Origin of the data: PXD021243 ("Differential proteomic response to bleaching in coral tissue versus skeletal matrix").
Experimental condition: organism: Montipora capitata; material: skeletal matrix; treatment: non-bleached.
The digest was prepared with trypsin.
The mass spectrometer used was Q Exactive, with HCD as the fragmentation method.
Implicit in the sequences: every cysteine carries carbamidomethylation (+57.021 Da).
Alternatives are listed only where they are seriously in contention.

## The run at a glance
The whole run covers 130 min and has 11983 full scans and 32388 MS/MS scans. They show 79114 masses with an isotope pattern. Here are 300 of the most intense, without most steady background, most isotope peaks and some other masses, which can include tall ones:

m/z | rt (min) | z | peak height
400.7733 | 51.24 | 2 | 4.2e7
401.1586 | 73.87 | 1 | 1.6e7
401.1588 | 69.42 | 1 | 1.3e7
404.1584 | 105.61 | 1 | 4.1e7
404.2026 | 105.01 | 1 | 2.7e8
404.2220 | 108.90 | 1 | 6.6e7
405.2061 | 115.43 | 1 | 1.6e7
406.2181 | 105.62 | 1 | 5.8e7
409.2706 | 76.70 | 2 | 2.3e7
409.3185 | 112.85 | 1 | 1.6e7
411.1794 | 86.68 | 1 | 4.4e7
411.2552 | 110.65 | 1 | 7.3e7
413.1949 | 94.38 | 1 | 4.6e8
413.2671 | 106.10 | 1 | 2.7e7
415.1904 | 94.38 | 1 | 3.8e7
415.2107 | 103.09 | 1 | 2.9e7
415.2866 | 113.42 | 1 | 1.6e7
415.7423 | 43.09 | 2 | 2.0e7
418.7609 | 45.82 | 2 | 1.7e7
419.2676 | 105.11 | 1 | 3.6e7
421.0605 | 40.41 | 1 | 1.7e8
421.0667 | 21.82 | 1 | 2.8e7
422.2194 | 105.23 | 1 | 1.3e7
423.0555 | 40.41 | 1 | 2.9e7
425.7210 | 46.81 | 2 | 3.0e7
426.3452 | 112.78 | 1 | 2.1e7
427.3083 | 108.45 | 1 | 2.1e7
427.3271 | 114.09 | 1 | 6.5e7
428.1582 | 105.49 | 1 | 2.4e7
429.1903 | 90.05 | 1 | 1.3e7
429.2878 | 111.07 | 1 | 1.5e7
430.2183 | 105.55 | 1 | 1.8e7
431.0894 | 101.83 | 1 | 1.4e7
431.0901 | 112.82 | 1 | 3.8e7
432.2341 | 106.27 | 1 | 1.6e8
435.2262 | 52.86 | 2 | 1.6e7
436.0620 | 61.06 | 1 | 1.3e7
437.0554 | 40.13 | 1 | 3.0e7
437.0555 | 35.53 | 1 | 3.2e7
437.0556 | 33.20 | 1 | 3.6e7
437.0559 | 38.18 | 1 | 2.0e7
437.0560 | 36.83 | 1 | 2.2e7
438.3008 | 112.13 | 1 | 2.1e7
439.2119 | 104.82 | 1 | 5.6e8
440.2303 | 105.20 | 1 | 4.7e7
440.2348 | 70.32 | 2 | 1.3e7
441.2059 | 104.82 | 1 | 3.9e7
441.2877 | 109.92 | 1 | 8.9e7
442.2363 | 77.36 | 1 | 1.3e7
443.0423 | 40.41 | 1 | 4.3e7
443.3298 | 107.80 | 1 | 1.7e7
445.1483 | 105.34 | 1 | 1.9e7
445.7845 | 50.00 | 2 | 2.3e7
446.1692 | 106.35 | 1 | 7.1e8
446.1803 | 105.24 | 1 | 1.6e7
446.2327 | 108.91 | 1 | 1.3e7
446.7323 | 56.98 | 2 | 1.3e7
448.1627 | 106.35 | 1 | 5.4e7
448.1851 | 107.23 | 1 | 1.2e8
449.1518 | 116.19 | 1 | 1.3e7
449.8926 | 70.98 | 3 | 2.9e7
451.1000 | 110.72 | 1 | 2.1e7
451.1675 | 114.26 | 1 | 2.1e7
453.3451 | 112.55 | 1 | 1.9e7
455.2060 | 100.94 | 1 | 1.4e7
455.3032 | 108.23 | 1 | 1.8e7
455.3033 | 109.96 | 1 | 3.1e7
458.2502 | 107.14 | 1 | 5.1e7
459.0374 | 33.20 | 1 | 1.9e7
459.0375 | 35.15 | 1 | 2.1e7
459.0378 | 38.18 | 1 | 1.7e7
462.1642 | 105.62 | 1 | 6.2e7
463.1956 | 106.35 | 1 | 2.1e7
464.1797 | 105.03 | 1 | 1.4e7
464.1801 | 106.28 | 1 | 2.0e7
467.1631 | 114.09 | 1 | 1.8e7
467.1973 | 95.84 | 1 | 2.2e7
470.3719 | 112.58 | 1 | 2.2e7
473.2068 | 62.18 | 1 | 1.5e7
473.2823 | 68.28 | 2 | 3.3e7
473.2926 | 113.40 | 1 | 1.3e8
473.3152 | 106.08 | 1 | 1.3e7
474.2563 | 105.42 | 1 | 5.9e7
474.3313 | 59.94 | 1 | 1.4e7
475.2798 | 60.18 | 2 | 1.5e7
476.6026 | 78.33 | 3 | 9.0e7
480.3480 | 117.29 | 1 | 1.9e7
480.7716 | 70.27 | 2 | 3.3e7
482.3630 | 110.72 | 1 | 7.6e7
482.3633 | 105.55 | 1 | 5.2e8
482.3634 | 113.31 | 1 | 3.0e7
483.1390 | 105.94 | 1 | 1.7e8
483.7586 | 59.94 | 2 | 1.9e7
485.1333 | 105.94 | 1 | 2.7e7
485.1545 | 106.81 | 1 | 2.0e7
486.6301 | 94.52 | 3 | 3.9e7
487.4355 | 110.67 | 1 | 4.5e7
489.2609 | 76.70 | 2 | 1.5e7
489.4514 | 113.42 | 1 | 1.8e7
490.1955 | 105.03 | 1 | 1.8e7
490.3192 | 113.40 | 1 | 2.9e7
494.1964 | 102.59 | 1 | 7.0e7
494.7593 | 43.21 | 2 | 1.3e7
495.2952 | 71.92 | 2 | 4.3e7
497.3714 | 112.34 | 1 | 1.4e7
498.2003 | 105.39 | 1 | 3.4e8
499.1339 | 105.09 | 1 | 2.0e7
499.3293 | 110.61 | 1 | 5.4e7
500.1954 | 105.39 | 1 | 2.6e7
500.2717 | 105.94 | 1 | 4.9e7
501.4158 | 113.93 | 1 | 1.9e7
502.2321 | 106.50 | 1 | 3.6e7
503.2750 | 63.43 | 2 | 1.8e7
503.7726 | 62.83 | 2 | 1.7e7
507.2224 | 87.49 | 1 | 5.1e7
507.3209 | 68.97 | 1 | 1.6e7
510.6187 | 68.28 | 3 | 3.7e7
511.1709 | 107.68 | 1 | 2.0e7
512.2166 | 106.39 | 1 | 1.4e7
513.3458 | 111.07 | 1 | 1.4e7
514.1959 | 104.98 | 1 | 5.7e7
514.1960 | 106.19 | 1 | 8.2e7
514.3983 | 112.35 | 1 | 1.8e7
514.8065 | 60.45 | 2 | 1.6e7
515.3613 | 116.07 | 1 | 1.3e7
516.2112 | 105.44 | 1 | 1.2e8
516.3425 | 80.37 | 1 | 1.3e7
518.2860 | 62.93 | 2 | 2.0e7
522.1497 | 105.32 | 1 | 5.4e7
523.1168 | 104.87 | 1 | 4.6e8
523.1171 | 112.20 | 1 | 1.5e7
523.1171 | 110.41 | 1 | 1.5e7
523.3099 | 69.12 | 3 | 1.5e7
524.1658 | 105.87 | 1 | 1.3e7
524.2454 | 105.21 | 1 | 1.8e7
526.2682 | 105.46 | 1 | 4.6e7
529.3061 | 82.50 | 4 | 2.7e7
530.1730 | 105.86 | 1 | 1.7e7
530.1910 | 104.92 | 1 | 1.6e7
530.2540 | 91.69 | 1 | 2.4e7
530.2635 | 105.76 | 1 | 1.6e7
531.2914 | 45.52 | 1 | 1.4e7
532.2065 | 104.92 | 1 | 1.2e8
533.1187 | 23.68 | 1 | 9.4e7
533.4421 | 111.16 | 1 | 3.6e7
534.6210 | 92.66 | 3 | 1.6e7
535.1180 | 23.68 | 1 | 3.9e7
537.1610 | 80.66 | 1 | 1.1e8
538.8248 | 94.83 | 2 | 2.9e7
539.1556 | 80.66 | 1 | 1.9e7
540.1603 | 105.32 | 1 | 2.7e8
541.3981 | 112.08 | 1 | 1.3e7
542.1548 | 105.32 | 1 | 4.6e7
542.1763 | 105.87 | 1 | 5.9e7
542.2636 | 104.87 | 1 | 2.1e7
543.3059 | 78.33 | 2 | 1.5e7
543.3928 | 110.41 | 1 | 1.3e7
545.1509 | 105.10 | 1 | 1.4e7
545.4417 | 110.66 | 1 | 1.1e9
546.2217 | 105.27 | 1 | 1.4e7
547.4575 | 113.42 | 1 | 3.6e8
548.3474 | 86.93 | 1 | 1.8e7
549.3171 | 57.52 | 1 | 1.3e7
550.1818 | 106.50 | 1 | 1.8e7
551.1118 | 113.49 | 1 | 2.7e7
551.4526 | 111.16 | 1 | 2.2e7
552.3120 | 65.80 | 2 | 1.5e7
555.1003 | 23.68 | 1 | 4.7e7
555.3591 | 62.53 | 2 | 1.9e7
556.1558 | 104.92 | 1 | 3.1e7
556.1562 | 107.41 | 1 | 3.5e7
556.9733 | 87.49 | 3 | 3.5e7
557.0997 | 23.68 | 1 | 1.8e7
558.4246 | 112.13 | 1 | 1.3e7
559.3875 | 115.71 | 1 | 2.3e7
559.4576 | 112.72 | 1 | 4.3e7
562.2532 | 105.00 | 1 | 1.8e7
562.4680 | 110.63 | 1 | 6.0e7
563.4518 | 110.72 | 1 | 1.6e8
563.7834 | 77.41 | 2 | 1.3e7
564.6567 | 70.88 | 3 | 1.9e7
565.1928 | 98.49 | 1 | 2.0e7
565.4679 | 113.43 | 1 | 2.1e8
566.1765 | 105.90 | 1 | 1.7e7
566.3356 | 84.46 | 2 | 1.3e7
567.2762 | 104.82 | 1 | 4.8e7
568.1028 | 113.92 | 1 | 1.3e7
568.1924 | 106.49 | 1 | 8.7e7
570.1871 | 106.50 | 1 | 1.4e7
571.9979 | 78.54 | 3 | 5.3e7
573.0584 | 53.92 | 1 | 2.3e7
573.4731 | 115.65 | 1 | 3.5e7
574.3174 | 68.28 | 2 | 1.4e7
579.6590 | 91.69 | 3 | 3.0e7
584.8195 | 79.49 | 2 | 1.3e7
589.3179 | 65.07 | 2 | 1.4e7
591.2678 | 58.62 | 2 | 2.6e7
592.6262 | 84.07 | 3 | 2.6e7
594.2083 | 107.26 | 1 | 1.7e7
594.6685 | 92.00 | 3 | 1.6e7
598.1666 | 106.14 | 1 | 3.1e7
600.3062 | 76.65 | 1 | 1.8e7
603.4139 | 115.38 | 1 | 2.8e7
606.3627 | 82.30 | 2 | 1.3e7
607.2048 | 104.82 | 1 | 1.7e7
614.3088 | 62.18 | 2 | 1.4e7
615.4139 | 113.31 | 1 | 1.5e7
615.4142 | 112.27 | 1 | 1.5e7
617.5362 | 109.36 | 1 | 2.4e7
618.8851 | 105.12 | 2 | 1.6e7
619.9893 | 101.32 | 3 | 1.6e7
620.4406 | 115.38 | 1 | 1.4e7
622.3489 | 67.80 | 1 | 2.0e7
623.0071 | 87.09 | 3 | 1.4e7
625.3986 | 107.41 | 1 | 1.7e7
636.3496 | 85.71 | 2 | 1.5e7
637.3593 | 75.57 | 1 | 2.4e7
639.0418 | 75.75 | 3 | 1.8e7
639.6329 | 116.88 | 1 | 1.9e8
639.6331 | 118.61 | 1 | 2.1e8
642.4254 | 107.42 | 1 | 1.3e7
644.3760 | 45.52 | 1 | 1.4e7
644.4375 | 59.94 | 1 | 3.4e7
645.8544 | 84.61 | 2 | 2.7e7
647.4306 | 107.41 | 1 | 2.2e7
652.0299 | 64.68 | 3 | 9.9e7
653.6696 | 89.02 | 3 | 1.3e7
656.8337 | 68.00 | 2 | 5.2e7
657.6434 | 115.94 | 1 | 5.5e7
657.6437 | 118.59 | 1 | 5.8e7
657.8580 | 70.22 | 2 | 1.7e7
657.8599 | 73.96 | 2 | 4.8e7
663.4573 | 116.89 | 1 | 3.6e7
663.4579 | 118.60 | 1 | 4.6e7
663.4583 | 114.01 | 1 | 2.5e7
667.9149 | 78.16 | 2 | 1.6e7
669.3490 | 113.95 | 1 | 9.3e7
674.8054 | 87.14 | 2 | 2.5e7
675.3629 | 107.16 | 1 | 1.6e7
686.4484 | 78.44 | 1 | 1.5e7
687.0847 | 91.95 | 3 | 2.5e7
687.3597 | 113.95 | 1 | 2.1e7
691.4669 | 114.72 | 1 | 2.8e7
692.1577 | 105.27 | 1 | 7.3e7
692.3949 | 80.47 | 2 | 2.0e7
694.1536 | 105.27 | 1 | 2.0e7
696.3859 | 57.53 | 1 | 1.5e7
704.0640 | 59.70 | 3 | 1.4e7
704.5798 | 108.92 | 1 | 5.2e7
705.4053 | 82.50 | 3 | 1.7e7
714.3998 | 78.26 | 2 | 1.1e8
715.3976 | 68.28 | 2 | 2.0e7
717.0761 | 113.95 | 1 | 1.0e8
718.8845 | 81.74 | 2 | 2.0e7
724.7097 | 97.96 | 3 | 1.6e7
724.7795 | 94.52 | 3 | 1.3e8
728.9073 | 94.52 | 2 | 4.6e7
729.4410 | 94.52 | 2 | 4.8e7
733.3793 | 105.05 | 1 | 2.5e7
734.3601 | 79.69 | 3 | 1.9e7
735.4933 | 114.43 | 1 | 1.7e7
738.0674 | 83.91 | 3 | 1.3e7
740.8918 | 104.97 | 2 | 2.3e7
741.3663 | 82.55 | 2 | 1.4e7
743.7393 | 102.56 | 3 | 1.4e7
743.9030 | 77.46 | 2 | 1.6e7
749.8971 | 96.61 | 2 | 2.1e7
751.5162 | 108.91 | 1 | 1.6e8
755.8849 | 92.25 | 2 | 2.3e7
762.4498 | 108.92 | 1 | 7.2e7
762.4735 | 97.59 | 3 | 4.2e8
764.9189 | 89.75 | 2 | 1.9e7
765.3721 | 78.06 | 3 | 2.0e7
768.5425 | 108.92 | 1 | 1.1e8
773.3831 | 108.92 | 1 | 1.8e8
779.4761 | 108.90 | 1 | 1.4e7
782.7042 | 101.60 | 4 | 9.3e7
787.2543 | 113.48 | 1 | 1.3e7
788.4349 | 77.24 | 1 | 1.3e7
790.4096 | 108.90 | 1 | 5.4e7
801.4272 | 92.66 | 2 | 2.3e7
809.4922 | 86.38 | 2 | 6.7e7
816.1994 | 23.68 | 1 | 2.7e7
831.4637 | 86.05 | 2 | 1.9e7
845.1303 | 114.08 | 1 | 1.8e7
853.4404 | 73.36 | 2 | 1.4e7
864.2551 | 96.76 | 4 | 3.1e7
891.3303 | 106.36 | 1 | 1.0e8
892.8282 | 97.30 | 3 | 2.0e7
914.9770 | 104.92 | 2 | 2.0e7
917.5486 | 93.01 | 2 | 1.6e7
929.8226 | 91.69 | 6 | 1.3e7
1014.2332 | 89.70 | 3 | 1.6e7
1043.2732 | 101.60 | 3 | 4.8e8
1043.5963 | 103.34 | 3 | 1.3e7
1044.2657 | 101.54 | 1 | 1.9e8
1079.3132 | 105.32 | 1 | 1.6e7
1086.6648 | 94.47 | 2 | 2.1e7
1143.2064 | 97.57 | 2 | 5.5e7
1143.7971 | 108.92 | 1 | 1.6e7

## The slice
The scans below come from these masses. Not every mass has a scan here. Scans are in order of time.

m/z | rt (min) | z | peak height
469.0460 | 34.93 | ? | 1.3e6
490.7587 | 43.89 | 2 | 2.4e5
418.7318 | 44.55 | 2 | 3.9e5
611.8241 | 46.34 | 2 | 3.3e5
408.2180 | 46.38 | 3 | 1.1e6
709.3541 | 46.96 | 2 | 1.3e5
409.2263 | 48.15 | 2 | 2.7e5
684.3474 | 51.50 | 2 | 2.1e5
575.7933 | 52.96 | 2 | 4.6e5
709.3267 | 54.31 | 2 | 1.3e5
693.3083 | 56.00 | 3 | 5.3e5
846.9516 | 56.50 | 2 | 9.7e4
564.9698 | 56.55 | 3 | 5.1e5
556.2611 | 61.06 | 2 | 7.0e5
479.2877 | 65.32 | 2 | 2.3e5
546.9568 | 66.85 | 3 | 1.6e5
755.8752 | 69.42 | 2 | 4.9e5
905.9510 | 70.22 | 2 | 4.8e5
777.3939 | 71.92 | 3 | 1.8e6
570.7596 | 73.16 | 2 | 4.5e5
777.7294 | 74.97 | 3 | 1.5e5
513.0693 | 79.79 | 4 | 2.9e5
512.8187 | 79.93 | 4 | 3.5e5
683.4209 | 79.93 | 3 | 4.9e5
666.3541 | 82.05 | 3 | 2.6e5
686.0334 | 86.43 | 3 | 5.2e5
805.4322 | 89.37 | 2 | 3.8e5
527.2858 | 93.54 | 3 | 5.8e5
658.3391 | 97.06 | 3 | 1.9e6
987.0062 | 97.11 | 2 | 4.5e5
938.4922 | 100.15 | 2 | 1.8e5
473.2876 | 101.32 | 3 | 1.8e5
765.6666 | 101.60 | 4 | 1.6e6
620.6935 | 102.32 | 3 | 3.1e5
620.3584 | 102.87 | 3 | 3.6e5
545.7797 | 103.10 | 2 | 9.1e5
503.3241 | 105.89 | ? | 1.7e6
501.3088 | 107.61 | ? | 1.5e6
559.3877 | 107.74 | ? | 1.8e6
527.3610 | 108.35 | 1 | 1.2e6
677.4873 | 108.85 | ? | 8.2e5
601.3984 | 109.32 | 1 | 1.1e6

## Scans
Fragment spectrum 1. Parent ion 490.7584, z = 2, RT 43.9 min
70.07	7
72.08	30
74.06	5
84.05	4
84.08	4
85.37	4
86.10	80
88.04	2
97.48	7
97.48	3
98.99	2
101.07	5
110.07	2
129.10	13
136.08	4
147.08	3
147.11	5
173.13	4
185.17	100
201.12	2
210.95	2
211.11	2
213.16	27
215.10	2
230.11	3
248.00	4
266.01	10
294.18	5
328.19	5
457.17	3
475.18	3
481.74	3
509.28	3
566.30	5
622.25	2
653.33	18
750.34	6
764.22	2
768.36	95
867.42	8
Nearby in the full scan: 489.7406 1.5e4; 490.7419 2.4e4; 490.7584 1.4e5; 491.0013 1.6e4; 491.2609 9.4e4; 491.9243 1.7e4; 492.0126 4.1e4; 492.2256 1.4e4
Suggested sequence: LVDSGSQFK
Posterior probability: 99%
Alternatives: none close
Labelled peaks:
* 185.17 = a2
* 768.36 = y7
* 86.10 = imm L/I
* 72.08 = imm V
* 213.16 = b2
* 653.33 = y6
* 129.10 = y1-H2O
* 867.42 = y8
* 750.34 = y7-H2O
* 294.18 = y2
* 147.11 = y1
* 328.19 = b3
* 566.30 = y5
* 101.07 = imm Q
* 84.08 = imm K-NH3
* 84.05 = imm Q-NH3
* 509.28 = y4
* 215.10 = VD internal
* 88.04 = imm D

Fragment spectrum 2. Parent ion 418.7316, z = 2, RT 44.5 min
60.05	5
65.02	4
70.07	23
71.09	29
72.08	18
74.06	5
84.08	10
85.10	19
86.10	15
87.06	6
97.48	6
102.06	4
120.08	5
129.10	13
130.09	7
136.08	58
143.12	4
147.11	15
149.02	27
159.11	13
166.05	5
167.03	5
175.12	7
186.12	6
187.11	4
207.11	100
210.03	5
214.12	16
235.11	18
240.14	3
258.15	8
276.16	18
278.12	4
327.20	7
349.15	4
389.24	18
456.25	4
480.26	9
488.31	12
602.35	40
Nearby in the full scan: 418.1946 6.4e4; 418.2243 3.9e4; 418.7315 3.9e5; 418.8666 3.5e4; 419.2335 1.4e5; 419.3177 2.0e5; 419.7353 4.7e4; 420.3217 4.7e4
Suggested sequence: SFVNLEK
Posterior probability: 35%
Alternatives: FSNIVEK (confidence 25%)
More than one sequence is compatible with the scan.
Labelled peaks (first sequence):
* 207.11 = a2
* 602.35 = y5
* 235.11 = b2
* 276.16 = y2
* 389.24 = y3
* 72.08 = imm V
* 214.12 = VN internal
* 147.11 = y1
* 86.10 = imm L/I
* 129.10 = y1-H2O
* 84.08 = imm K-NH3
* 258.15 = y2-H2O
* 130.09 = y1-NH3
* 327.20 = VNL internal
* 186.12 = VN-CO internal
* 87.06 = imm N
* 120.08 = imm F
* 60.05 = a1
* 456.25 = VNLE internal
* 102.06 = imm E

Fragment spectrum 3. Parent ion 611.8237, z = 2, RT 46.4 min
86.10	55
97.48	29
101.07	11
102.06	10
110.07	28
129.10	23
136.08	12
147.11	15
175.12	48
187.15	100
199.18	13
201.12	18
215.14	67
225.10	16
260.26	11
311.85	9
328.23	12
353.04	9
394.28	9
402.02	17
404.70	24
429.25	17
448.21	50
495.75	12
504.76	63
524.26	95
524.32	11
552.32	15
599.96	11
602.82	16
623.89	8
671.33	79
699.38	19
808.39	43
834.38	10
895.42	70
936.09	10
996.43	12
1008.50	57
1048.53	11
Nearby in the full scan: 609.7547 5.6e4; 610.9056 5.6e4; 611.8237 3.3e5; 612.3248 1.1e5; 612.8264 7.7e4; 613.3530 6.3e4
Suggested sequence: TIISHFPHDR
Posterior probability: 99%
Alternatives: none close
Labelled peaks:
* 187.15 = a2
* 524.26 = y4
* 671.33 = y5
* 895.42 = y7
* 215.14 = b2
* 504.76 = y8++
* 1008.50 = y8
* 86.10 = imm L/I
* 448.21 = y7++
* 175.12 = y1
* 808.39 = y6
* 110.07 = imm H
* 404.70 = y6++
* 699.38 = b6
* 201.12 = IS internal
* 225.10 = SH internal
* 602.82 = parent-H2O++
* 552.32 = b5
* 328.23 = b3
* 495.75 = y8-H2O++
* 1048.53 = b9
* 524.32 = a5

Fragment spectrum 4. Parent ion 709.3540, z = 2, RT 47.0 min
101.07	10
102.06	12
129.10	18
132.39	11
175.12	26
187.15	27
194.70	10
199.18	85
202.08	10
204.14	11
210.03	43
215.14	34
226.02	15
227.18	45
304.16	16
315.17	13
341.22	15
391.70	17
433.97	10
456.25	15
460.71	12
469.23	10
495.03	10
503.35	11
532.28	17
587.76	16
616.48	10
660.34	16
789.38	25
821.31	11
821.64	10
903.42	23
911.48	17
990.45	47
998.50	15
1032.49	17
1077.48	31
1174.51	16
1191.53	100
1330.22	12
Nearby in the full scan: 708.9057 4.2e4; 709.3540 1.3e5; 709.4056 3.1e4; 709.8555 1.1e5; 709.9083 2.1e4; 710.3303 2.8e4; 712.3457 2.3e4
Suggested sequence: ILNSSNEQDLER
Posterior probability: 99%
Alternatives: none close
Labelled peaks:
* 1191.53 = y10
* 199.18 = a2
* 990.45 = y8
* 227.18 = b2
* 1077.48 = y9
* 175.12 = y1
* 789.38 = y6
* 903.42 = y7
* 532.28 = y4
* 1174.51 = y10-NH3
* 660.34 = y5
* 304.16 = y2
* 587.76 = y10-NH3++
* 341.22 = b3
* 315.17 = LNS internal
* 102.06 = imm E
* 101.07 = imm Q
* 202.08 = NS internal

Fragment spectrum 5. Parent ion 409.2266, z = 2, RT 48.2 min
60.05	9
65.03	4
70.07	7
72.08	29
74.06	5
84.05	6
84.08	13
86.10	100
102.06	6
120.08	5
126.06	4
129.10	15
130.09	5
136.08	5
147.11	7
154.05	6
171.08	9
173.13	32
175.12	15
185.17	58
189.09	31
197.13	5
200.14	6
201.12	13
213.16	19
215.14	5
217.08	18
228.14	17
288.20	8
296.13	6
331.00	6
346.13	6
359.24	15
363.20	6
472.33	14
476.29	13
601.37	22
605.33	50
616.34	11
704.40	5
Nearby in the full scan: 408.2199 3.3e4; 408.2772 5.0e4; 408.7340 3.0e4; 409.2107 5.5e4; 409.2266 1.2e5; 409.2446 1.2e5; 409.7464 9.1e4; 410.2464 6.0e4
Suggested sequence: SEEIALR
Posterior probability: 98%
Alternatives: none close
Labelled peaks:
* 86.10 = imm L/I
* 189.09 = a2
* 601.37 = y5
* 217.08 = b2
* 175.12 = y1
* 359.24 = y3
* 472.33 = y4
* 60.05 = a1
* 288.20 = y2
* 84.05 = imm E-H2O
* 346.13 = b3
* 102.06 = imm E

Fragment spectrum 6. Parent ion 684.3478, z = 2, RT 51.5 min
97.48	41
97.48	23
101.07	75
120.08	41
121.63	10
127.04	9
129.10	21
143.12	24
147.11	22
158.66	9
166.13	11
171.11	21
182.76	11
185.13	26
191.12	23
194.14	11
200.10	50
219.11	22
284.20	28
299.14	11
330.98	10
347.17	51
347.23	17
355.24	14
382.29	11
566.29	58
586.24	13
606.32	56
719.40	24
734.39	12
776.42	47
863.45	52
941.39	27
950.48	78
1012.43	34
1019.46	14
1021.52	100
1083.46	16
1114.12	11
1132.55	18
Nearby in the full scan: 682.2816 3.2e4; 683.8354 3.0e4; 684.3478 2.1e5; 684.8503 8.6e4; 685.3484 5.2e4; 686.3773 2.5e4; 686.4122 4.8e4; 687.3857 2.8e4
Suggested sequence: FAQASSGIGSDSLK
Posterior probability: 99%
Alternatives: none close
Labelled peaks:
* 1021.52 = y11
* 950.48 = y10
* 101.07 = imm Q
* 566.29 = y12-H2O++
* 606.32 = y6
* 863.45 = y9
* 347.17 = b3
* 200.10 = AQ internal
* 776.42 = y8
* 120.08 = imm F
* 143.12 = GI-CO internal
* 719.40 = y7
* 191.12 = a2
* 219.11 = b2
* 147.11 = y1
* 129.10 = y1-H2O
* 171.11 = GI internal
* 1132.55 = y12-NH3
* 347.23 = y3

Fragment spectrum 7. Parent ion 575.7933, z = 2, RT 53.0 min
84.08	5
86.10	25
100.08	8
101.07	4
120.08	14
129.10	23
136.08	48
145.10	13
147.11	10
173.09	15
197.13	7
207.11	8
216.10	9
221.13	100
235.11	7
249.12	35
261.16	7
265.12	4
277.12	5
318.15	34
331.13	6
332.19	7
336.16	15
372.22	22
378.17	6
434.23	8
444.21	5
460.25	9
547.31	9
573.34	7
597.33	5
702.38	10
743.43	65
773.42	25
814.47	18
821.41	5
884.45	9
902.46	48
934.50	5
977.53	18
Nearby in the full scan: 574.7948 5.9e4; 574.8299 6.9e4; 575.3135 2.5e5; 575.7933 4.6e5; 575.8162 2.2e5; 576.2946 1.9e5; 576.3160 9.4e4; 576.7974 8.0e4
Suggested sequence: TFEAEIQANK
Posterior probability: 99%
Alternatives: none close
Labelled peaks:
* 221.13 = a2
* 902.46 = y8
* 249.12 = b2
* 773.42 = y7
* 86.10 = imm L/I
* 129.10 = y1-H2O
* 120.08 = imm F
* 702.38 = y6
* 147.11 = y1
* 884.45 = y8-H2O
* 460.25 = y4
* 573.34 = y5
* 332.19 = y3
* 261.16 = y2
* 378.17 = b3
* 84.08 = imm K-NH3
* 277.12 = FE internal
* 101.07 = imm Q

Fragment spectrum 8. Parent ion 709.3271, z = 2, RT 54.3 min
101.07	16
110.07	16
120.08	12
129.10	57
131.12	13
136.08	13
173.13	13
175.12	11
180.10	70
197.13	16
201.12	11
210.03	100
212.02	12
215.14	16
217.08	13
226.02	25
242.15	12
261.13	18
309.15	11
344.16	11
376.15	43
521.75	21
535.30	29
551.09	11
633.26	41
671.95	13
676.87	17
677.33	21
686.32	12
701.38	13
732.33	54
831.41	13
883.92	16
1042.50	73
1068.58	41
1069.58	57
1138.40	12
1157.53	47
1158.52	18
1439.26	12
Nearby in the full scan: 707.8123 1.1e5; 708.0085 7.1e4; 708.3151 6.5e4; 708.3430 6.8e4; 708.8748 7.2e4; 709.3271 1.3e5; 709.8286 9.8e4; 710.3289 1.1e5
Suggested sequence: IM(ox)DPNVVGQEHY
Posterior probability: 80%
Alternatives: none close
Labelled peaks:
* 1042.50 = y9
* 732.33 = y6
* 1157.53 = y10
* 376.15 = b3
* 633.26 = y5
* 521.75 = y9++
* 677.33 = parent-CH4SO++
* 261.13 = b2
* 110.07 = imm H
* 101.07 = imm Q
* 197.13 = b2-CH4SO
* 136.08 = imm Y
* 831.41 = y7
* 686.32 = b6

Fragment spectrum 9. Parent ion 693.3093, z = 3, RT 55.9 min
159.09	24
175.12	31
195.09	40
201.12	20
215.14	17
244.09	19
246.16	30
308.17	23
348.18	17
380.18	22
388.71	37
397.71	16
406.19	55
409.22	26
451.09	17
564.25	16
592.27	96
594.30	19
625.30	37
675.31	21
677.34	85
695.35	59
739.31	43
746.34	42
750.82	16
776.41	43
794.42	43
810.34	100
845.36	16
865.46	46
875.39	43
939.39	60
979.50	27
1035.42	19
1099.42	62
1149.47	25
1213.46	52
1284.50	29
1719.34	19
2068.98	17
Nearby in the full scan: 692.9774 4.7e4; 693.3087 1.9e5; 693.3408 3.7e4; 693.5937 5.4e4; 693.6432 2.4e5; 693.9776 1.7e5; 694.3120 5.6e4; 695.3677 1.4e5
Suggested sequence: GHLTAGGTVANCEAM(ox)WCAR
Posterior probability: 99%
Alternatives: none close
Labelled peaks:
* 810.34 = y6
* 592.27 = y4
* 677.34 = b8-H2O
* 1099.42 = y8
* 939.39 = y7
* 695.35 = b8
* 406.19 = y3
* 1213.46 = y9
* 865.46 = b10
* 776.41 = b9-H2O
* 875.39 = y7-CH4SO
* 739.31 = y5
* 794.42 = b9
* 746.34 = y6-CH4SO
* 195.09 = b2
* 388.71 = b9-H2O++
* 175.12 = y1
* 246.16 = y2
* 1284.50 = y10
* 979.50 = b11
* 409.22 = b4
* 1149.47 = y9-CH4SO
* 159.09 = imm W
* 308.17 = b3
* 675.31 = y5-CH4SO
* 201.12 = TV internal
* 1035.42 = y8-CH4SO
* 594.30 = b7
* 215.14 = LT internal
* 348.18 = b8++
* 397.71 = b9++

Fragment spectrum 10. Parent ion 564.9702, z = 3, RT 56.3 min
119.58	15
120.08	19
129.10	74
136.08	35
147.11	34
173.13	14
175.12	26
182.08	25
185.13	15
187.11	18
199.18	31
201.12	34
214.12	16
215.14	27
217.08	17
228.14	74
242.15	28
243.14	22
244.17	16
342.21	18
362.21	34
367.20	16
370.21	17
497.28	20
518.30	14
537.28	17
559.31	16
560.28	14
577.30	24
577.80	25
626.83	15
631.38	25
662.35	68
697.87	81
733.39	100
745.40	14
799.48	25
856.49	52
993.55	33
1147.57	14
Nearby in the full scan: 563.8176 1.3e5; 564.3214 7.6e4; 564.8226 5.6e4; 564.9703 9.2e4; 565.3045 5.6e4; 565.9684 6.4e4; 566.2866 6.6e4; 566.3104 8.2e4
Suggested sequence: GGIAAAVCHGPAGIVNTK
Posterior probability: 99%
Alternatives: none close
Labelled peaks:
* 733.39 = y15++
* 697.87 = y14++
* 129.10 = y1-H2O
* 228.14 = b3
* 662.35 = y13++
* 856.49 = y9
* 147.11 = y1
* 362.21 = y3
* 993.55 = y10
* 242.15 = GIA internal
* 577.80 = y11++ 13C
* 799.48 = y8
* 631.38 = y6
* 577.30 = y11++
* 497.28 = y10++
* 342.21 = a5
* 370.21 = b5
* 214.12 = VN internal
* 185.13 = IA internal
* 626.83 = y12++
* 560.28 = b13++

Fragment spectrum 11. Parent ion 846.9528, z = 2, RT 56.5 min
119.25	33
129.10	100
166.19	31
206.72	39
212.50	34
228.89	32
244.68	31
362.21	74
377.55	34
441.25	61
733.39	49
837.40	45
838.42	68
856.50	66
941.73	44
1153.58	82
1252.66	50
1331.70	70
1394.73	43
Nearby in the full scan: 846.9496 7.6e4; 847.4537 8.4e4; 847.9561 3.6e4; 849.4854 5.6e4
Same neutral mass as scan 10, in a different charge state and at about the same time. The peaks in common include that scan's y3, y9 and y15++.
Suggested sequence: GGIAAAVCHGPAGIVNTK
Posterior probability: 90%
Alternatives: none close
Labelled peaks:
* 129.10 = y1-H2O
* 1153.58 = y11
* 362.21 = y3
* 1331.70 = b15
* 856.50 = y9
* 441.25 = b6
* 1252.66 = y12
* 733.39 = y15++
* 837.40 = b9
* 1394.73 = y14

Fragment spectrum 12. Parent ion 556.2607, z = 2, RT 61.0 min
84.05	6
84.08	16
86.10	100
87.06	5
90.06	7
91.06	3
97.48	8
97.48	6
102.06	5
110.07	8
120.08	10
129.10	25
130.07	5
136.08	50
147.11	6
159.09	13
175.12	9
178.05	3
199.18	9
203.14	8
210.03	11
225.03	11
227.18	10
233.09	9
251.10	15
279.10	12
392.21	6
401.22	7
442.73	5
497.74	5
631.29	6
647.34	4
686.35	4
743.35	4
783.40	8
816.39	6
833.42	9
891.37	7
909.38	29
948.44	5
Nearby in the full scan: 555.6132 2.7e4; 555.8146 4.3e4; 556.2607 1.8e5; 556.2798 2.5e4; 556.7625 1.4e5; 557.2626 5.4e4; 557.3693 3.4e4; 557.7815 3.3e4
Suggested sequence: YDWKDSNLA
Posterior probability: 99%
Alternatives: none close
Labelled peaks:
* 86.10 = imm L/I
* 136.08 = imm Y
* 909.38 = b7
* 84.08 = imm K-NH3
* 251.10 = a2
* 159.09 = imm W
* 279.10 = b2
* 833.42 = y7
* 203.14 = y2
* 891.37 = b7-H2O
* 90.06 = y1
* 816.39 = y7-NH3
* 87.06 = imm N
* 948.44 = y8
* 647.34 = y6

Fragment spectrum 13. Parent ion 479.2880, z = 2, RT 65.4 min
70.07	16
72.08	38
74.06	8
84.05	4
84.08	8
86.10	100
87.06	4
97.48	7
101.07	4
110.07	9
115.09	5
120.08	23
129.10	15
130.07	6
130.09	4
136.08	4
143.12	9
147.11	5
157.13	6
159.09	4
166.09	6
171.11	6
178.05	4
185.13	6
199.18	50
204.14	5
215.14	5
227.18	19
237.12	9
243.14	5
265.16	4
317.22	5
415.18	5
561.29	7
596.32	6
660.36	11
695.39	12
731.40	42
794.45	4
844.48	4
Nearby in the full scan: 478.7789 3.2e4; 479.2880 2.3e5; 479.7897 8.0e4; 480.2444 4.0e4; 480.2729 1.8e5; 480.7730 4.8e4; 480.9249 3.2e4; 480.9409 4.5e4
Suggested sequence: LLAVEDLGK
Posterior probability: 99%
Alternatives: none close
Labelled peaks:
* 86.10 = imm L/I
* 199.18 = a2
* 731.40 = y7
* 72.08 = imm V
* 227.18 = b2
* 129.10 = y1-H2O
* 660.36 = y6
* 143.12 = AV-CO internal
* 84.08 = imm K-NH3
* 561.29 = y5
* 157.13 = LA-CO internal
* 171.11 = AV internal
* 185.13 = LA internal
* 147.11 = y1
* 204.14 = y2
* 317.22 = y3
* 415.18 = AVED internal
* 130.09 = y1-NH3
* 84.05 = imm E-H2O
* 844.48 = y8

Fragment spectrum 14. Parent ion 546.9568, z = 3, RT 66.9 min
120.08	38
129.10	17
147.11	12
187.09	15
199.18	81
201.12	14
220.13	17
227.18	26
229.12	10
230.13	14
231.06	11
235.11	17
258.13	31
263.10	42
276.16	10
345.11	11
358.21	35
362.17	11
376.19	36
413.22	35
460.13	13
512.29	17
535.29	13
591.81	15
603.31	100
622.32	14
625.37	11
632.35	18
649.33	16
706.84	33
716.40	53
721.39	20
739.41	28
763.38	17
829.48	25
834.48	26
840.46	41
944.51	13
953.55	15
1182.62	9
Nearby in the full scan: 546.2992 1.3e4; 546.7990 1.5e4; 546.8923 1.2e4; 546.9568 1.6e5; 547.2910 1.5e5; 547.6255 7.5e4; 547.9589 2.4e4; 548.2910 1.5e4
Suggested sequence: ILDDGGDLTNLVHEK
Posterior probability: 90%
Alternatives: none close
Labelled peaks:
* 199.18 = a2
* 840.46 = y7
* 413.22 = y3
* 706.84 = y13++
* 739.41 = y6
* 227.18 = b2
* 129.10 = y1-H2O
* 512.29 = y4
* 763.38 = y14++
* 649.33 = y12++
* 953.55 = y8
* 591.81 = y11++
* 147.11 = y1
* 625.37 = y5
* 345.11 = DDGG internal
* 276.16 = y2
* 1182.62 = y11

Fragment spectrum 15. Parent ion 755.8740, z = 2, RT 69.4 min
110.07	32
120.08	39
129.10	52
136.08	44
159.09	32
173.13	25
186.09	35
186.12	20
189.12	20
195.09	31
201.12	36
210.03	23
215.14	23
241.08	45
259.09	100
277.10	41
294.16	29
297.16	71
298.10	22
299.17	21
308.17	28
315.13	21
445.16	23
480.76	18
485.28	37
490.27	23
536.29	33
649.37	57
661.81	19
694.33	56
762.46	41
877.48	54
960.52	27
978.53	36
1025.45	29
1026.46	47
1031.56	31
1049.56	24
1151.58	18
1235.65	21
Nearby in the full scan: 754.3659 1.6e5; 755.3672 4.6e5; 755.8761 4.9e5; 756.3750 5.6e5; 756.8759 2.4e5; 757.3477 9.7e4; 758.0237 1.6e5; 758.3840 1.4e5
Suggested sequence: VAHLDILDTAGQEE
Posterior probability: 99%
Alternatives: none close
Labelled peaks:
* 259.09 = y2-H2O
* 649.37 = b6
* 877.48 = b8
* 277.10 = y2
* 762.46 = b7
* 978.53 = b9
* 186.09 = GQ internal
* 536.29 = b5
* 110.07 = imm H
* 1031.56 = b10-H2O
* 308.17 = b3
* 960.52 = b9-H2O
* 1049.56 = b10
* 445.16 = y4-NH3
* 315.13 = GQE internal
* 661.81 = y12-H2O++
* 480.76 = b9-H2O++

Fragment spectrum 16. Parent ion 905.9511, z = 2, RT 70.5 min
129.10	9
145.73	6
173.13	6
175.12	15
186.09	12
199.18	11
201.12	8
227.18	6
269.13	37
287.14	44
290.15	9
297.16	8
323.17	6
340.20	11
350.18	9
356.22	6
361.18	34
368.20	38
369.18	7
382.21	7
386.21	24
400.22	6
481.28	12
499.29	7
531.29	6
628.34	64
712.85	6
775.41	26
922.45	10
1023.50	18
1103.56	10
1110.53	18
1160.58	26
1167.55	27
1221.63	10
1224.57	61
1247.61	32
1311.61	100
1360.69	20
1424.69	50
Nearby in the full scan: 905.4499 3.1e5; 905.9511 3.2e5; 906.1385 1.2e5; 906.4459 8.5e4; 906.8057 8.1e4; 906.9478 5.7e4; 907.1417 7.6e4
Suggested sequence: SSIVLSGGSTM(ox)FPGIADR
Posterior probability: 90%
Alternatives: none close
Labelled peaks:
* 1311.61 = y13
* 628.34 = y6
* 1224.57 = y12
* 1424.69 = y14
* 361.18 = y3
* 1247.61 = y13-CH4SO
* 1167.55 = y11
* 1160.58 = y12-CH4SO
* 775.41 = y7
* 1360.69 = y14-CH4SO
* 1110.53 = y10
* 1023.50 = y9
* 175.12 = y1
* 1103.56 = y11-CH4SO
* 922.45 = y8
* 290.15 = y2
* 201.12 = SI internal
* 531.29 = y5
* 712.85 = y14++
* 173.13 = SI-CO internal

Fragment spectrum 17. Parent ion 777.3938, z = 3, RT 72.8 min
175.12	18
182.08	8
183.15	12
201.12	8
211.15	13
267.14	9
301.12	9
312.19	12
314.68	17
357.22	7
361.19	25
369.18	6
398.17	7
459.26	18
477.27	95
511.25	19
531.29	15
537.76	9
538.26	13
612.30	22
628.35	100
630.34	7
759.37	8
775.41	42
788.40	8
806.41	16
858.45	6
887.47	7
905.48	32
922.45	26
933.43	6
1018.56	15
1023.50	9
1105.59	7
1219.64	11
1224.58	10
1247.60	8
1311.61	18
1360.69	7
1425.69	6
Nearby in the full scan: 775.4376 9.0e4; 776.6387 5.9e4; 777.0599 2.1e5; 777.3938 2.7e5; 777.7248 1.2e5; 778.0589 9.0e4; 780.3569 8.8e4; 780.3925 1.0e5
Suggested sequence: KDLYANTVLSGGSTM(ox)FPGIADR with an M+1 precursor
Posterior probability: 85%
Alternatives: none close
Labelled peaks:
* 628.35 = y6
* 775.41 = y7
* 905.48 = b8
* 922.45 = y8
* 361.19 = y3
* 175.12 = y1
* 1311.61 = y13
* 314.68 = y6++
* 806.41 = b7
* 1018.56 = b9
* 531.29 = y5
* 1219.64 = b12
* 1224.58 = y12
* 1023.50 = y9
* 1247.60 = y13-CH4SO
* 201.12 = TV internal
* 788.40 = b7-H2O
* 1105.59 = b10
* 887.47 = b8-H2O
* 357.22 = b3
* 1360.69 = y14-CH4SO
* 858.45 = y8-CH4SO

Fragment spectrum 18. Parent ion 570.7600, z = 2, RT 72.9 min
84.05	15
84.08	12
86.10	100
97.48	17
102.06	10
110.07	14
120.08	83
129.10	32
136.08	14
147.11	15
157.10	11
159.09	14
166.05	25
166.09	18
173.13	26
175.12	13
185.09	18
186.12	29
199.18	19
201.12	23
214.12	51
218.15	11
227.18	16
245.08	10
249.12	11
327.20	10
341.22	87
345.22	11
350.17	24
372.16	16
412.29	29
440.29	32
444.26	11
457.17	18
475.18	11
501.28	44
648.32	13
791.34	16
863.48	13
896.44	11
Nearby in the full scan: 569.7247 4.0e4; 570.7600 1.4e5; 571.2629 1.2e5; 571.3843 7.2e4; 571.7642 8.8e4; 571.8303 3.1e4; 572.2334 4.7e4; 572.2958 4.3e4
Suggested sequence: no confident match

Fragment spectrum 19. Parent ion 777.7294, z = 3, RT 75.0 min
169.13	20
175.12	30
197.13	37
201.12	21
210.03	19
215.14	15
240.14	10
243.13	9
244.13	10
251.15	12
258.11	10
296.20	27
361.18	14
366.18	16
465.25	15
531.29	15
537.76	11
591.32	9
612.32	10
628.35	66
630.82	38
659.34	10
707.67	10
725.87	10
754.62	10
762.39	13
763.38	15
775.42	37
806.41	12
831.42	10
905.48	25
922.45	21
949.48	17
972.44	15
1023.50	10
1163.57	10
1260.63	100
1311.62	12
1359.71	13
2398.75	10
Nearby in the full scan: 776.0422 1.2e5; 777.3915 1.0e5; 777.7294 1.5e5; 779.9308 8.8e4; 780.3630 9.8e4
Suggested sequence: KDLYSSIVLSGGSTM(ox)FPGIADR with an M+1 precursor
Posterior probability: 90%
Alternatives: none close
Labelled peaks:
* 628.35 = y6
* 775.42 = y7
* 175.12 = y1
* 922.45 = y8
* 531.29 = y5
* 361.18 = y3
* 762.39 = y15++
* 1311.62 = y13
* 1023.50 = y9
* 244.13 = b2

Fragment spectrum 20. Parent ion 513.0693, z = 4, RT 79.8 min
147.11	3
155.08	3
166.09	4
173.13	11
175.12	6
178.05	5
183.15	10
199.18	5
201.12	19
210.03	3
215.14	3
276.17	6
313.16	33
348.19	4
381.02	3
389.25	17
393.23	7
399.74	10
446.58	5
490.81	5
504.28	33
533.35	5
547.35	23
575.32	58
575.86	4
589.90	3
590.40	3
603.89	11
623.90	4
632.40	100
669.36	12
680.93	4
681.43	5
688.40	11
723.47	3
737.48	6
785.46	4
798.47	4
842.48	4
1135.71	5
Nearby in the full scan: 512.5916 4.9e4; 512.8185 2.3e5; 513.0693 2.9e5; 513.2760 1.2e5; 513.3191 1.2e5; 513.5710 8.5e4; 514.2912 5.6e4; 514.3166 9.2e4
Suggested sequence: KPGFVRPVVLLGPIADITR with an M+1 precursor
Posterior probability: 99%
Alternatives: none close
Labelled peaks:
* 632.40 = b12++
* 575.32 = y5
* 504.28 = y4
* 547.35 = b10++
* 389.25 = y3
* 688.40 = y6
* 603.89 = b11++
* 393.23 = y7++
* 276.17 = y2
* 175.12 = y1
* 737.48 = b14++
* 681.43 = b13++ 13C
* 490.81 = b9++
* 680.93 = b13++
* 785.46 = y7
* 842.48 = y8
* 215.14 = IT internal
* 155.08 = PG internal

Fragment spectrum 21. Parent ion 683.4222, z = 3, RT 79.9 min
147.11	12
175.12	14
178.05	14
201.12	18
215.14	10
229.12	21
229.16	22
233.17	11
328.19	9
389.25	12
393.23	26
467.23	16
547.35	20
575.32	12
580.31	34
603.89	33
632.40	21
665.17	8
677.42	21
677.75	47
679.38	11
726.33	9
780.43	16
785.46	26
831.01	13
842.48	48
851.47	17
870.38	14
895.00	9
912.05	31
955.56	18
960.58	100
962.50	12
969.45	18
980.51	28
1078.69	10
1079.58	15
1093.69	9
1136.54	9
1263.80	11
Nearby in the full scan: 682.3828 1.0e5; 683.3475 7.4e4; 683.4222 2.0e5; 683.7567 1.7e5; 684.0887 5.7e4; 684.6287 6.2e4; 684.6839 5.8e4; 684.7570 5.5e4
Suggested sequence: KPGFVRPVVLLGPIADITR
Posterior probability: 90%
Alternatives: none close
Labelled peaks:
* 960.58 = y18++
* 842.48 = y8
* 677.75 = parent-NH3+++
* 603.89 = b11++
* 912.05 = y17++
* 785.46 = y7
* 393.23 = y7++
* 229.12 = DI internal
* 677.42 = parent-H2O+++
* 632.40 = b12++
* 547.35 = b10++
* 201.12 = DI-CO internal
* 955.56 = y9
* 175.12 = y1
* 575.32 = y5
* 389.25 = y3
* 1263.80 = b12
* 215.14 = IT internal
* 1093.69 = b10

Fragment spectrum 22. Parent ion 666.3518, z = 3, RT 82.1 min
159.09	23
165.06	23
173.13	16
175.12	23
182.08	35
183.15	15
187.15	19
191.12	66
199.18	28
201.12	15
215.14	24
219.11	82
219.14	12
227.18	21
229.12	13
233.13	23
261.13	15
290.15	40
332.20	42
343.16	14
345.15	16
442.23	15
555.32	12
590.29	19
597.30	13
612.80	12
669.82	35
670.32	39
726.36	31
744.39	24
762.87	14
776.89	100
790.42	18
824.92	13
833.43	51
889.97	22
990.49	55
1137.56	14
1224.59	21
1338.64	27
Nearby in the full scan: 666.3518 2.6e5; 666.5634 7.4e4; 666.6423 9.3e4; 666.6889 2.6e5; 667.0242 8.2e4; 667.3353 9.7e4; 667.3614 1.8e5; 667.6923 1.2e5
Suggested sequence: AFIITINSFGTELGKDDR
Posterior probability: 99%
Alternatives: none close
Labelled peaks:
* 776.89 = y14++
* 219.11 = b2
* 191.12 = a2
* 990.49 = y9
* 833.43 = y15++
* 332.20 = b3
* 290.15 = y2
* 670.32 = y12++ 13C
* 669.82 = y12++
* 726.36 = y13++
* 199.18 = II-CO internal
* 1338.64 = y12
* 215.14 = IT internal
* 175.12 = y1
* 889.97 = y16++
* 227.18 = II internal
* 1224.59 = y11
* 187.15 = IT-CO internal
* 590.29 = y5
* 1137.56 = y10
* 824.92 = y15-NH3++
* 612.80 = y11++

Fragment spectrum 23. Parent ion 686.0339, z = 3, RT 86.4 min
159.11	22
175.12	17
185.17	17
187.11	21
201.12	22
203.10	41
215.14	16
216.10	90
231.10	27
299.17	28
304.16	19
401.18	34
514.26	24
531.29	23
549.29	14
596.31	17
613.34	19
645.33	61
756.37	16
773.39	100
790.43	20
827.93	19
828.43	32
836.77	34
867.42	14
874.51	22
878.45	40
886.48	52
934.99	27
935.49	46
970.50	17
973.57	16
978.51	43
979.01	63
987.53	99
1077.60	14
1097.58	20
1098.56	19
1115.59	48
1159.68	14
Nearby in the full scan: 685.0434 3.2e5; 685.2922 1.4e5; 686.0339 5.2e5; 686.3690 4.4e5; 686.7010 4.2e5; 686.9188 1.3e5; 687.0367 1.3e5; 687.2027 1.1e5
Suggested sequence: SQNALVTNLQTLQNNLER
Posterior probability: 99%
Alternatives: none close
Labelled peaks:
* 773.39 = y6
* 987.53 = y8
* 216.10 = b2
* 645.33 = y5
* 886.48 = y7
* 1115.59 = y9
* 401.18 = b4
* 828.43 = b8
* 299.17 = NAL internal
* 514.26 = b5
* 531.29 = y4
* 201.12 = VT internal
* 1097.58 = y9-H2O
* 1098.56 = y9-NH3
* 613.34 = b6
* 304.16 = y2
* 175.12 = y1
* 970.50 = y8-NH3
* 596.31 = b6-NH3
* 215.14 = TL internal
* 756.37 = y6-NH3
* 549.29 = y9-H2O++

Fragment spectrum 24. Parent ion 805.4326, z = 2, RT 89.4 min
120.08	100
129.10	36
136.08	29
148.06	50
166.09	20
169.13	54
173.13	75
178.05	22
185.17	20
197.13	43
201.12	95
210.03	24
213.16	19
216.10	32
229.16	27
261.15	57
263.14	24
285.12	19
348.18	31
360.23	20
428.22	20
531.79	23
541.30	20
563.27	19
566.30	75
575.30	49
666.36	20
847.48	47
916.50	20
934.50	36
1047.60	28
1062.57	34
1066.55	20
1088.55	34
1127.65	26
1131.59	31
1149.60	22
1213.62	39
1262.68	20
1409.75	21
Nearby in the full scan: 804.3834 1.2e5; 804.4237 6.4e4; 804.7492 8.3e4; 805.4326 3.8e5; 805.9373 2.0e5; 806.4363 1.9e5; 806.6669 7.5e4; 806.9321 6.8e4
Suggested sequence: LSPVFKDFLSQSLE
Posterior probability: 99%
Alternatives: none close
Labelled peaks:
* 120.08 = imm F
* 201.12 = b2
* 173.13 = a2
* 261.15 = y2
* 169.13 = PV-CO internal
* 148.06 = y1
* 197.13 = PV internal
* 1213.62 = y10
* 934.50 = b8
* 216.10 = SQ internal
* 348.18 = y3
* 1047.60 = b9
* 1409.75 = y12
* 1066.55 = y9
* 666.36 = b12-H2O++
* 1262.68 = b11
* 916.50 = b8-H2O
* 563.27 = y5

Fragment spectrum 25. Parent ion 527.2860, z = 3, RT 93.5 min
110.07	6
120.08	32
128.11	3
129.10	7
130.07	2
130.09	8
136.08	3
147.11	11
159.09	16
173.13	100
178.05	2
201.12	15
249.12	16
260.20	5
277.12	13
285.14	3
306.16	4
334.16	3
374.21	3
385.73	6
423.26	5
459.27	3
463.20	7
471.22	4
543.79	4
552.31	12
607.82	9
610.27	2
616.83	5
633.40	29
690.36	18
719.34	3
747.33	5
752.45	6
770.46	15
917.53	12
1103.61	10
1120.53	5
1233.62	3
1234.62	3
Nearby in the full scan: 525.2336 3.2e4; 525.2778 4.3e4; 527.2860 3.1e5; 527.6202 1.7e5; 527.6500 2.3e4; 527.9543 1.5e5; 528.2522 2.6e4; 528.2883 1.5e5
Suggested sequence: SLFEWFHPLYLK
Posterior probability: 99%
Alternatives: none close
Labelled peaks:
* 173.13 = a2
* 120.08 = imm F
* 633.40 = y5
* 690.36 = y10++
* 249.12 = FE-CO internal
* 159.09 = imm W
* 201.12 = b2
* 770.46 = y6
* 277.12 = FE internal
* 552.31 = y8++
* 917.53 = y7
* 147.11 = y1
* 1103.61 = y8
* 607.82 = y9-H2O++
* 130.09 = y1-NH3
* 463.20 = FEW internal
* 129.10 = y1-H2O
* 110.07 = imm H
* 385.73 = y6++
* 260.20 = y2
* 616.83 = y9++
* 423.26 = y3
* 543.79 = y8-NH3++
* 471.22 = WFH internal
* 306.16 = WF-CO internal
* 374.21 = PLY internal
* 285.14 = FH internal
* 136.08 = imm Y
* 334.16 = WF internal
* 459.27 = y7++
* 610.27 = FEWF internal

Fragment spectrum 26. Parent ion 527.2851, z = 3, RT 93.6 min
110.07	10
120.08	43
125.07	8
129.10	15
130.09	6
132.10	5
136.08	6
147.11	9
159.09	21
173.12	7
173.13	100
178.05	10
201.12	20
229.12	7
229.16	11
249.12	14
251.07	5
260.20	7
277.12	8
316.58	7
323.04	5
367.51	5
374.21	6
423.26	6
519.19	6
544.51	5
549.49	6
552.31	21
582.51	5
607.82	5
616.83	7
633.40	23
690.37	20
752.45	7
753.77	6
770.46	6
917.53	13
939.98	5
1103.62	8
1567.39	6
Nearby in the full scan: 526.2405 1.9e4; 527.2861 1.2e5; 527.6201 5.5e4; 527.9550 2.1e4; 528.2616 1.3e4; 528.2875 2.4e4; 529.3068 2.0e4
Same precursor as scan 25 and at about the same time. Recurring here: scan 25's y3, y5, y6, y7, y8, y8++, y9++ and y10++.
Suggested sequence: SLFEWFHPLYLK
Posterior probability: 99%
Alternatives: none close
Labelled peaks:
* 173.13 = a2
* 120.08 = imm F
* 633.40 = y5
* 552.31 = y8++
* 159.09 = imm W
* 690.37 = y10++
* 201.12 = b2
* 129.10 = y1-H2O
* 249.12 = FE-CO internal
* 917.53 = y7
* 110.07 = imm H
* 147.11 = y1
* 277.12 = FE internal
* 1103.62 = y8
* 260.20 = y2
* 616.83 = y9++
* 136.08 = imm Y
* 770.46 = y6
* 130.09 = y1-NH3
* 374.21 = PLY internal
* 423.26 = y3
* 607.82 = y9-H2O++

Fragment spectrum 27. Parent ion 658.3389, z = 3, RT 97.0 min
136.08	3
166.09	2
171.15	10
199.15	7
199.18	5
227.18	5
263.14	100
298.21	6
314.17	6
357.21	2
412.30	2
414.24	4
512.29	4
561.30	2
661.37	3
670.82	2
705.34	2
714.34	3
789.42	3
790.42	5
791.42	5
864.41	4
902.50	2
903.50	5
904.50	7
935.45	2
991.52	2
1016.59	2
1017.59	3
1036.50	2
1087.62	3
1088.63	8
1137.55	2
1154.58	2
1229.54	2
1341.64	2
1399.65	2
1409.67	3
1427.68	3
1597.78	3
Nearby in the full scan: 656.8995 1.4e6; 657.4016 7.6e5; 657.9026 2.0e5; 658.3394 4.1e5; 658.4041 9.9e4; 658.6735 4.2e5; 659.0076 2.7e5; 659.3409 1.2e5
Suggested sequence: VVDFTTAKEYADSLGIPF
Posterior probability: 99%
Alternatives: none close
Labelled peaks:
* 263.14 = y2
* 171.15 = a2
* 199.15 = b2
* 314.17 = b3
* 1427.68 = b13
* 1597.78 = b15
* 136.08 = imm Y
* 1409.67 = b13-H2O
* 714.34 = b13++
* 1154.58 = b10
* 705.34 = b13-H2O++
* 670.82 = b12++
* 991.52 = b9
* 166.09 = y1
* 1137.55 = b10-NH3

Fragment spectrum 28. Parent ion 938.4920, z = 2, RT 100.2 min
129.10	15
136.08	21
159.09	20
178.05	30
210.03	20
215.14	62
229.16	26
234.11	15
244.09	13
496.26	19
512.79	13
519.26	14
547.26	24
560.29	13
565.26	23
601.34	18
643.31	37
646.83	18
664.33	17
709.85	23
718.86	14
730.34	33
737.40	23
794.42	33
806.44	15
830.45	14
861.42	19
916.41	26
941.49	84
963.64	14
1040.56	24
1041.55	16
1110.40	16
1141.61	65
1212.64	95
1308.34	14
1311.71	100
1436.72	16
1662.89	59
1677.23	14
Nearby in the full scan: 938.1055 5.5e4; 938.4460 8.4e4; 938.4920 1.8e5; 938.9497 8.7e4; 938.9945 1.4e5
Suggested sequence: SSFSGVVATVFGSTGFLGR
Posterior probability: 90%
Alternatives: none close
Labelled peaks:
* 1311.71 = y13
* 1212.64 = y12
* 941.49 = y9
* 1141.61 = y11
* 794.42 = y8
* 547.26 = b6-H2O
* 1040.56 = y10
* 737.40 = y7
* 565.26 = b6
* 664.33 = b7

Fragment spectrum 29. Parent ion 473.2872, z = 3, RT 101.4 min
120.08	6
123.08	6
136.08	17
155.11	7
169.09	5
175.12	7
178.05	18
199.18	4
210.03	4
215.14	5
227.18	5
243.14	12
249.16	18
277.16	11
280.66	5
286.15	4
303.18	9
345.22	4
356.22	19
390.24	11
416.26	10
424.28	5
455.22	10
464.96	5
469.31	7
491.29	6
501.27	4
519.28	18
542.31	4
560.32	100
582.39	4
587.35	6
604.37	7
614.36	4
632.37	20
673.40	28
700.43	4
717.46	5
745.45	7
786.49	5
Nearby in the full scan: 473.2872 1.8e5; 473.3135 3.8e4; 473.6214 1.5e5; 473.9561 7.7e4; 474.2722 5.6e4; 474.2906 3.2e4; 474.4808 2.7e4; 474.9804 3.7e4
Suggested sequence: YILELLISGLQR
Posterior probability: 99%
Alternatives: none close
Labelled peaks:
* 560.32 = y5
* 673.40 = y6
* 632.37 = b5
* 356.22 = ILE internal
* 519.28 = b4
* 249.16 = a2
* 136.08 = imm Y
* 243.14 = LE internal
* 277.16 = b2
* 390.24 = b3
* 416.26 = y3
* 303.18 = y2
* 745.45 = b6
* 604.37 = a5
* 175.12 = y1
* 469.31 = ILEL internal
* 491.29 = a4
* 717.46 = a6
* 227.18 = IL internal
* 215.14 = LE-CO internal
* 786.49 = y7
* 280.66 = y5++
* 199.18 = IL-CO internal
* 542.31 = y5-H2O
* 614.36 = b5-H2O
* 286.15 = y2-NH3
* 501.27 = b4-H2O

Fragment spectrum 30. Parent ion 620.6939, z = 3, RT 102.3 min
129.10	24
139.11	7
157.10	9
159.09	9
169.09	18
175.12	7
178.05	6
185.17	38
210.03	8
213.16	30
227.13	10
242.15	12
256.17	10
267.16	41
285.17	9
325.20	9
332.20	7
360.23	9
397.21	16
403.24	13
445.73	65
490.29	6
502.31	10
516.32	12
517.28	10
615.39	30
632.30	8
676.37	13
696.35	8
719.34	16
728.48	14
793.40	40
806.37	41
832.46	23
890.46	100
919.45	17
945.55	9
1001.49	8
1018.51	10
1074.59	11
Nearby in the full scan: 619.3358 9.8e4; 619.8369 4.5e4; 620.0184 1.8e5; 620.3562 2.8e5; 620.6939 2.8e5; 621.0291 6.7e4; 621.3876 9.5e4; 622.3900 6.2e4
Suggested sequence: IVFLAAILQPPFYNPR with an M+1 precursor
Posterior probability: 99%
Alternatives: none close
Labelled peaks:
* 890.46 = y7
* 445.73 = y7++
* 793.40 = y6
* 185.17 = a2
* 213.16 = b2
* 615.39 = b6
* 397.21 = y6++
* 728.48 = b7
* 403.24 = FLAA internal
* 242.15 = LQ internal
* 1018.51 = y8
* 256.17 = LAA internal
* 360.23 = b3
* 1001.49 = y8-NH3
* 696.35 = y5
* 175.12 = y1
* 332.20 = FLA internal

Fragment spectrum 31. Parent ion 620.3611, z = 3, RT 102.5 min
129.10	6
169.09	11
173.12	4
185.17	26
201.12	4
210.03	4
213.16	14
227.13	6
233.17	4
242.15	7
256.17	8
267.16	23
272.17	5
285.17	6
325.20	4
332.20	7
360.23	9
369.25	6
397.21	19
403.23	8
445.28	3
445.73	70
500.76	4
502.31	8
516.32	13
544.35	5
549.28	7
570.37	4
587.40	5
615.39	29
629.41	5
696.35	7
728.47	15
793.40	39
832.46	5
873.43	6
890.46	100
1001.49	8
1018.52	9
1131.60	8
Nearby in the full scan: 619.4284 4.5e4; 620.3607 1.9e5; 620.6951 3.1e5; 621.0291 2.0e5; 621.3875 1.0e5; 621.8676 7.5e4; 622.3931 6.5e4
Suggested sequence: IVFLAAILQPPFYNPR
Posterior probability: 99%
Alternatives: none close
Labelled peaks:
* 890.46 = y7
* 445.73 = y7++
* 793.40 = y6
* 615.39 = b6
* 185.17 = a2
* 397.21 = y6++
* 728.47 = b7
* 213.16 = b2
* 360.23 = b3
* 1018.52 = y8
* 1131.60 = y9
* 1001.49 = y8-NH3
* 403.23 = FLAA internal
* 256.17 = LAA internal
* 549.28 = y4
* 696.35 = y5
* 332.20 = FLA internal
* 242.15 = LQ internal
* 369.25 = LAAI internal
* 873.43 = y7-NH3
* 587.40 = a6
* 272.17 = y2
* 544.35 = b5

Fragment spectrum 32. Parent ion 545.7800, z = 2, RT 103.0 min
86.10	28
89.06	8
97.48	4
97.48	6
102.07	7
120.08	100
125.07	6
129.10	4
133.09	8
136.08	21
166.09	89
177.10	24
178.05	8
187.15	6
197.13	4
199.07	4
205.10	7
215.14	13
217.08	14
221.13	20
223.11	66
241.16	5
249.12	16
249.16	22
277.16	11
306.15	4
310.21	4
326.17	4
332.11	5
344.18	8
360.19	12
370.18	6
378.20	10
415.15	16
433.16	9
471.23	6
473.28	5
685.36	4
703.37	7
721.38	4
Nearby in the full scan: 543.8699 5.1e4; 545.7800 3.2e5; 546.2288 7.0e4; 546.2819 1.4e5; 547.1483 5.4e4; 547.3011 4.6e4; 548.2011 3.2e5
Suggested sequence: YLTLETFGF
Posterior probability: 99%
Alternatives: none close
Labelled peaks:
* 120.08 = imm F
* 166.09 = y1
* 223.11 = y2
* 86.10 = imm L/I
* 249.16 = a2
* 136.08 = imm Y
* 221.13 = TF-CO internal
* 249.12 = TF internal
* 215.14 = LT internal
* 360.19 = b3-H2O
* 277.16 = b2
* 378.20 = b3
* 344.18 = TLE internal
* 205.10 = y2-H2O
* 703.37 = b6-H2O
* 370.18 = y3
* 187.15 = LT-CO internal
* 471.23 = y4
* 473.28 = b4-H2O
* 306.15 = TFG internal
* 197.13 = LT-H2O internal
* 721.38 = b6
* 326.17 = TLE-H2O internal

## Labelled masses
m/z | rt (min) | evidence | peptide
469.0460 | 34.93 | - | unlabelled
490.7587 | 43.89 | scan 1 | LVDSGSQFK
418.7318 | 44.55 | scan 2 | SFVNLEK (only a guess)
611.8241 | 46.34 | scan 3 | TIISHFPHDR
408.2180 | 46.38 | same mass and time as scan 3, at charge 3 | TIISHFPHDR
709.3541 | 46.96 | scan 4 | ILNSSNEQDLER
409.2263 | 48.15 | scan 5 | SEEIALR
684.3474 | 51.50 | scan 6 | FAQASSGIGSDSLK
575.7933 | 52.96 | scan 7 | TFEAEIQANK
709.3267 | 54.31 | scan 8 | IM(ox)DPNVVGQEHY (uncertain)
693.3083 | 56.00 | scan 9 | GHLTAGGTVANCEAM(ox)WCAR
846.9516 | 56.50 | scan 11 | GGIAAAVCHGPAGIVNTK
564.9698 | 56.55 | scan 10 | GGIAAAVCHGPAGIVNTK
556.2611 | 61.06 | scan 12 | YDWKDSNLA
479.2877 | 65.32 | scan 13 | LLAVEDLGK
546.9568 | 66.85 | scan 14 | ILDDGGDLTNLVHEK
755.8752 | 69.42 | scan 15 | VAHLDILDTAGQEE
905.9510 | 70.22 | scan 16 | SSIVLSGGSTM(ox)FPGIADR
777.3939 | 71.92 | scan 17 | KDLYANTVLSGGSTM(ox)FPGIADR with an M+1 precursor
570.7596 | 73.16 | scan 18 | unlabelled
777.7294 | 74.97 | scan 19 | KDLYSSIVLSGGSTM(ox)FPGIADR with an M+1 precursor
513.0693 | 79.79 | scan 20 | KPGFVRPVVLLGPIADITR with an M+1 precursor
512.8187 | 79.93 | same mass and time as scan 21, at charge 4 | KPGFVRPVVLLGPIADITR
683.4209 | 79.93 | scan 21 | KPGFVRPVVLLGPIADITR
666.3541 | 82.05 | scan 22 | AFIITINSFGTELGKDDR
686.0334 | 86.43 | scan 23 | SQNALVTNLQTLQNNLER
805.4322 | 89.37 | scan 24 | LSPVFKDFLSQSLE
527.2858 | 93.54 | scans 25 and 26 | SLFEWFHPLYLK
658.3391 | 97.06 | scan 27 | VVDFTTAKEYADSLGIPF
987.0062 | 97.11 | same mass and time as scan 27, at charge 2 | VVDFTTAKEYADSLGIPF
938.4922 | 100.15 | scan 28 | SSFSGVVATVFGSTGFLGR
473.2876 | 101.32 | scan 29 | YILELLISGLQR
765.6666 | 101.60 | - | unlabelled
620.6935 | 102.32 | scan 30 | IVFLAAILQPPFYNPR with an M+1 precursor
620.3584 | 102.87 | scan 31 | IVFLAAILQPPFYNPR
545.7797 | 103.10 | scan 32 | YLTLETFGF
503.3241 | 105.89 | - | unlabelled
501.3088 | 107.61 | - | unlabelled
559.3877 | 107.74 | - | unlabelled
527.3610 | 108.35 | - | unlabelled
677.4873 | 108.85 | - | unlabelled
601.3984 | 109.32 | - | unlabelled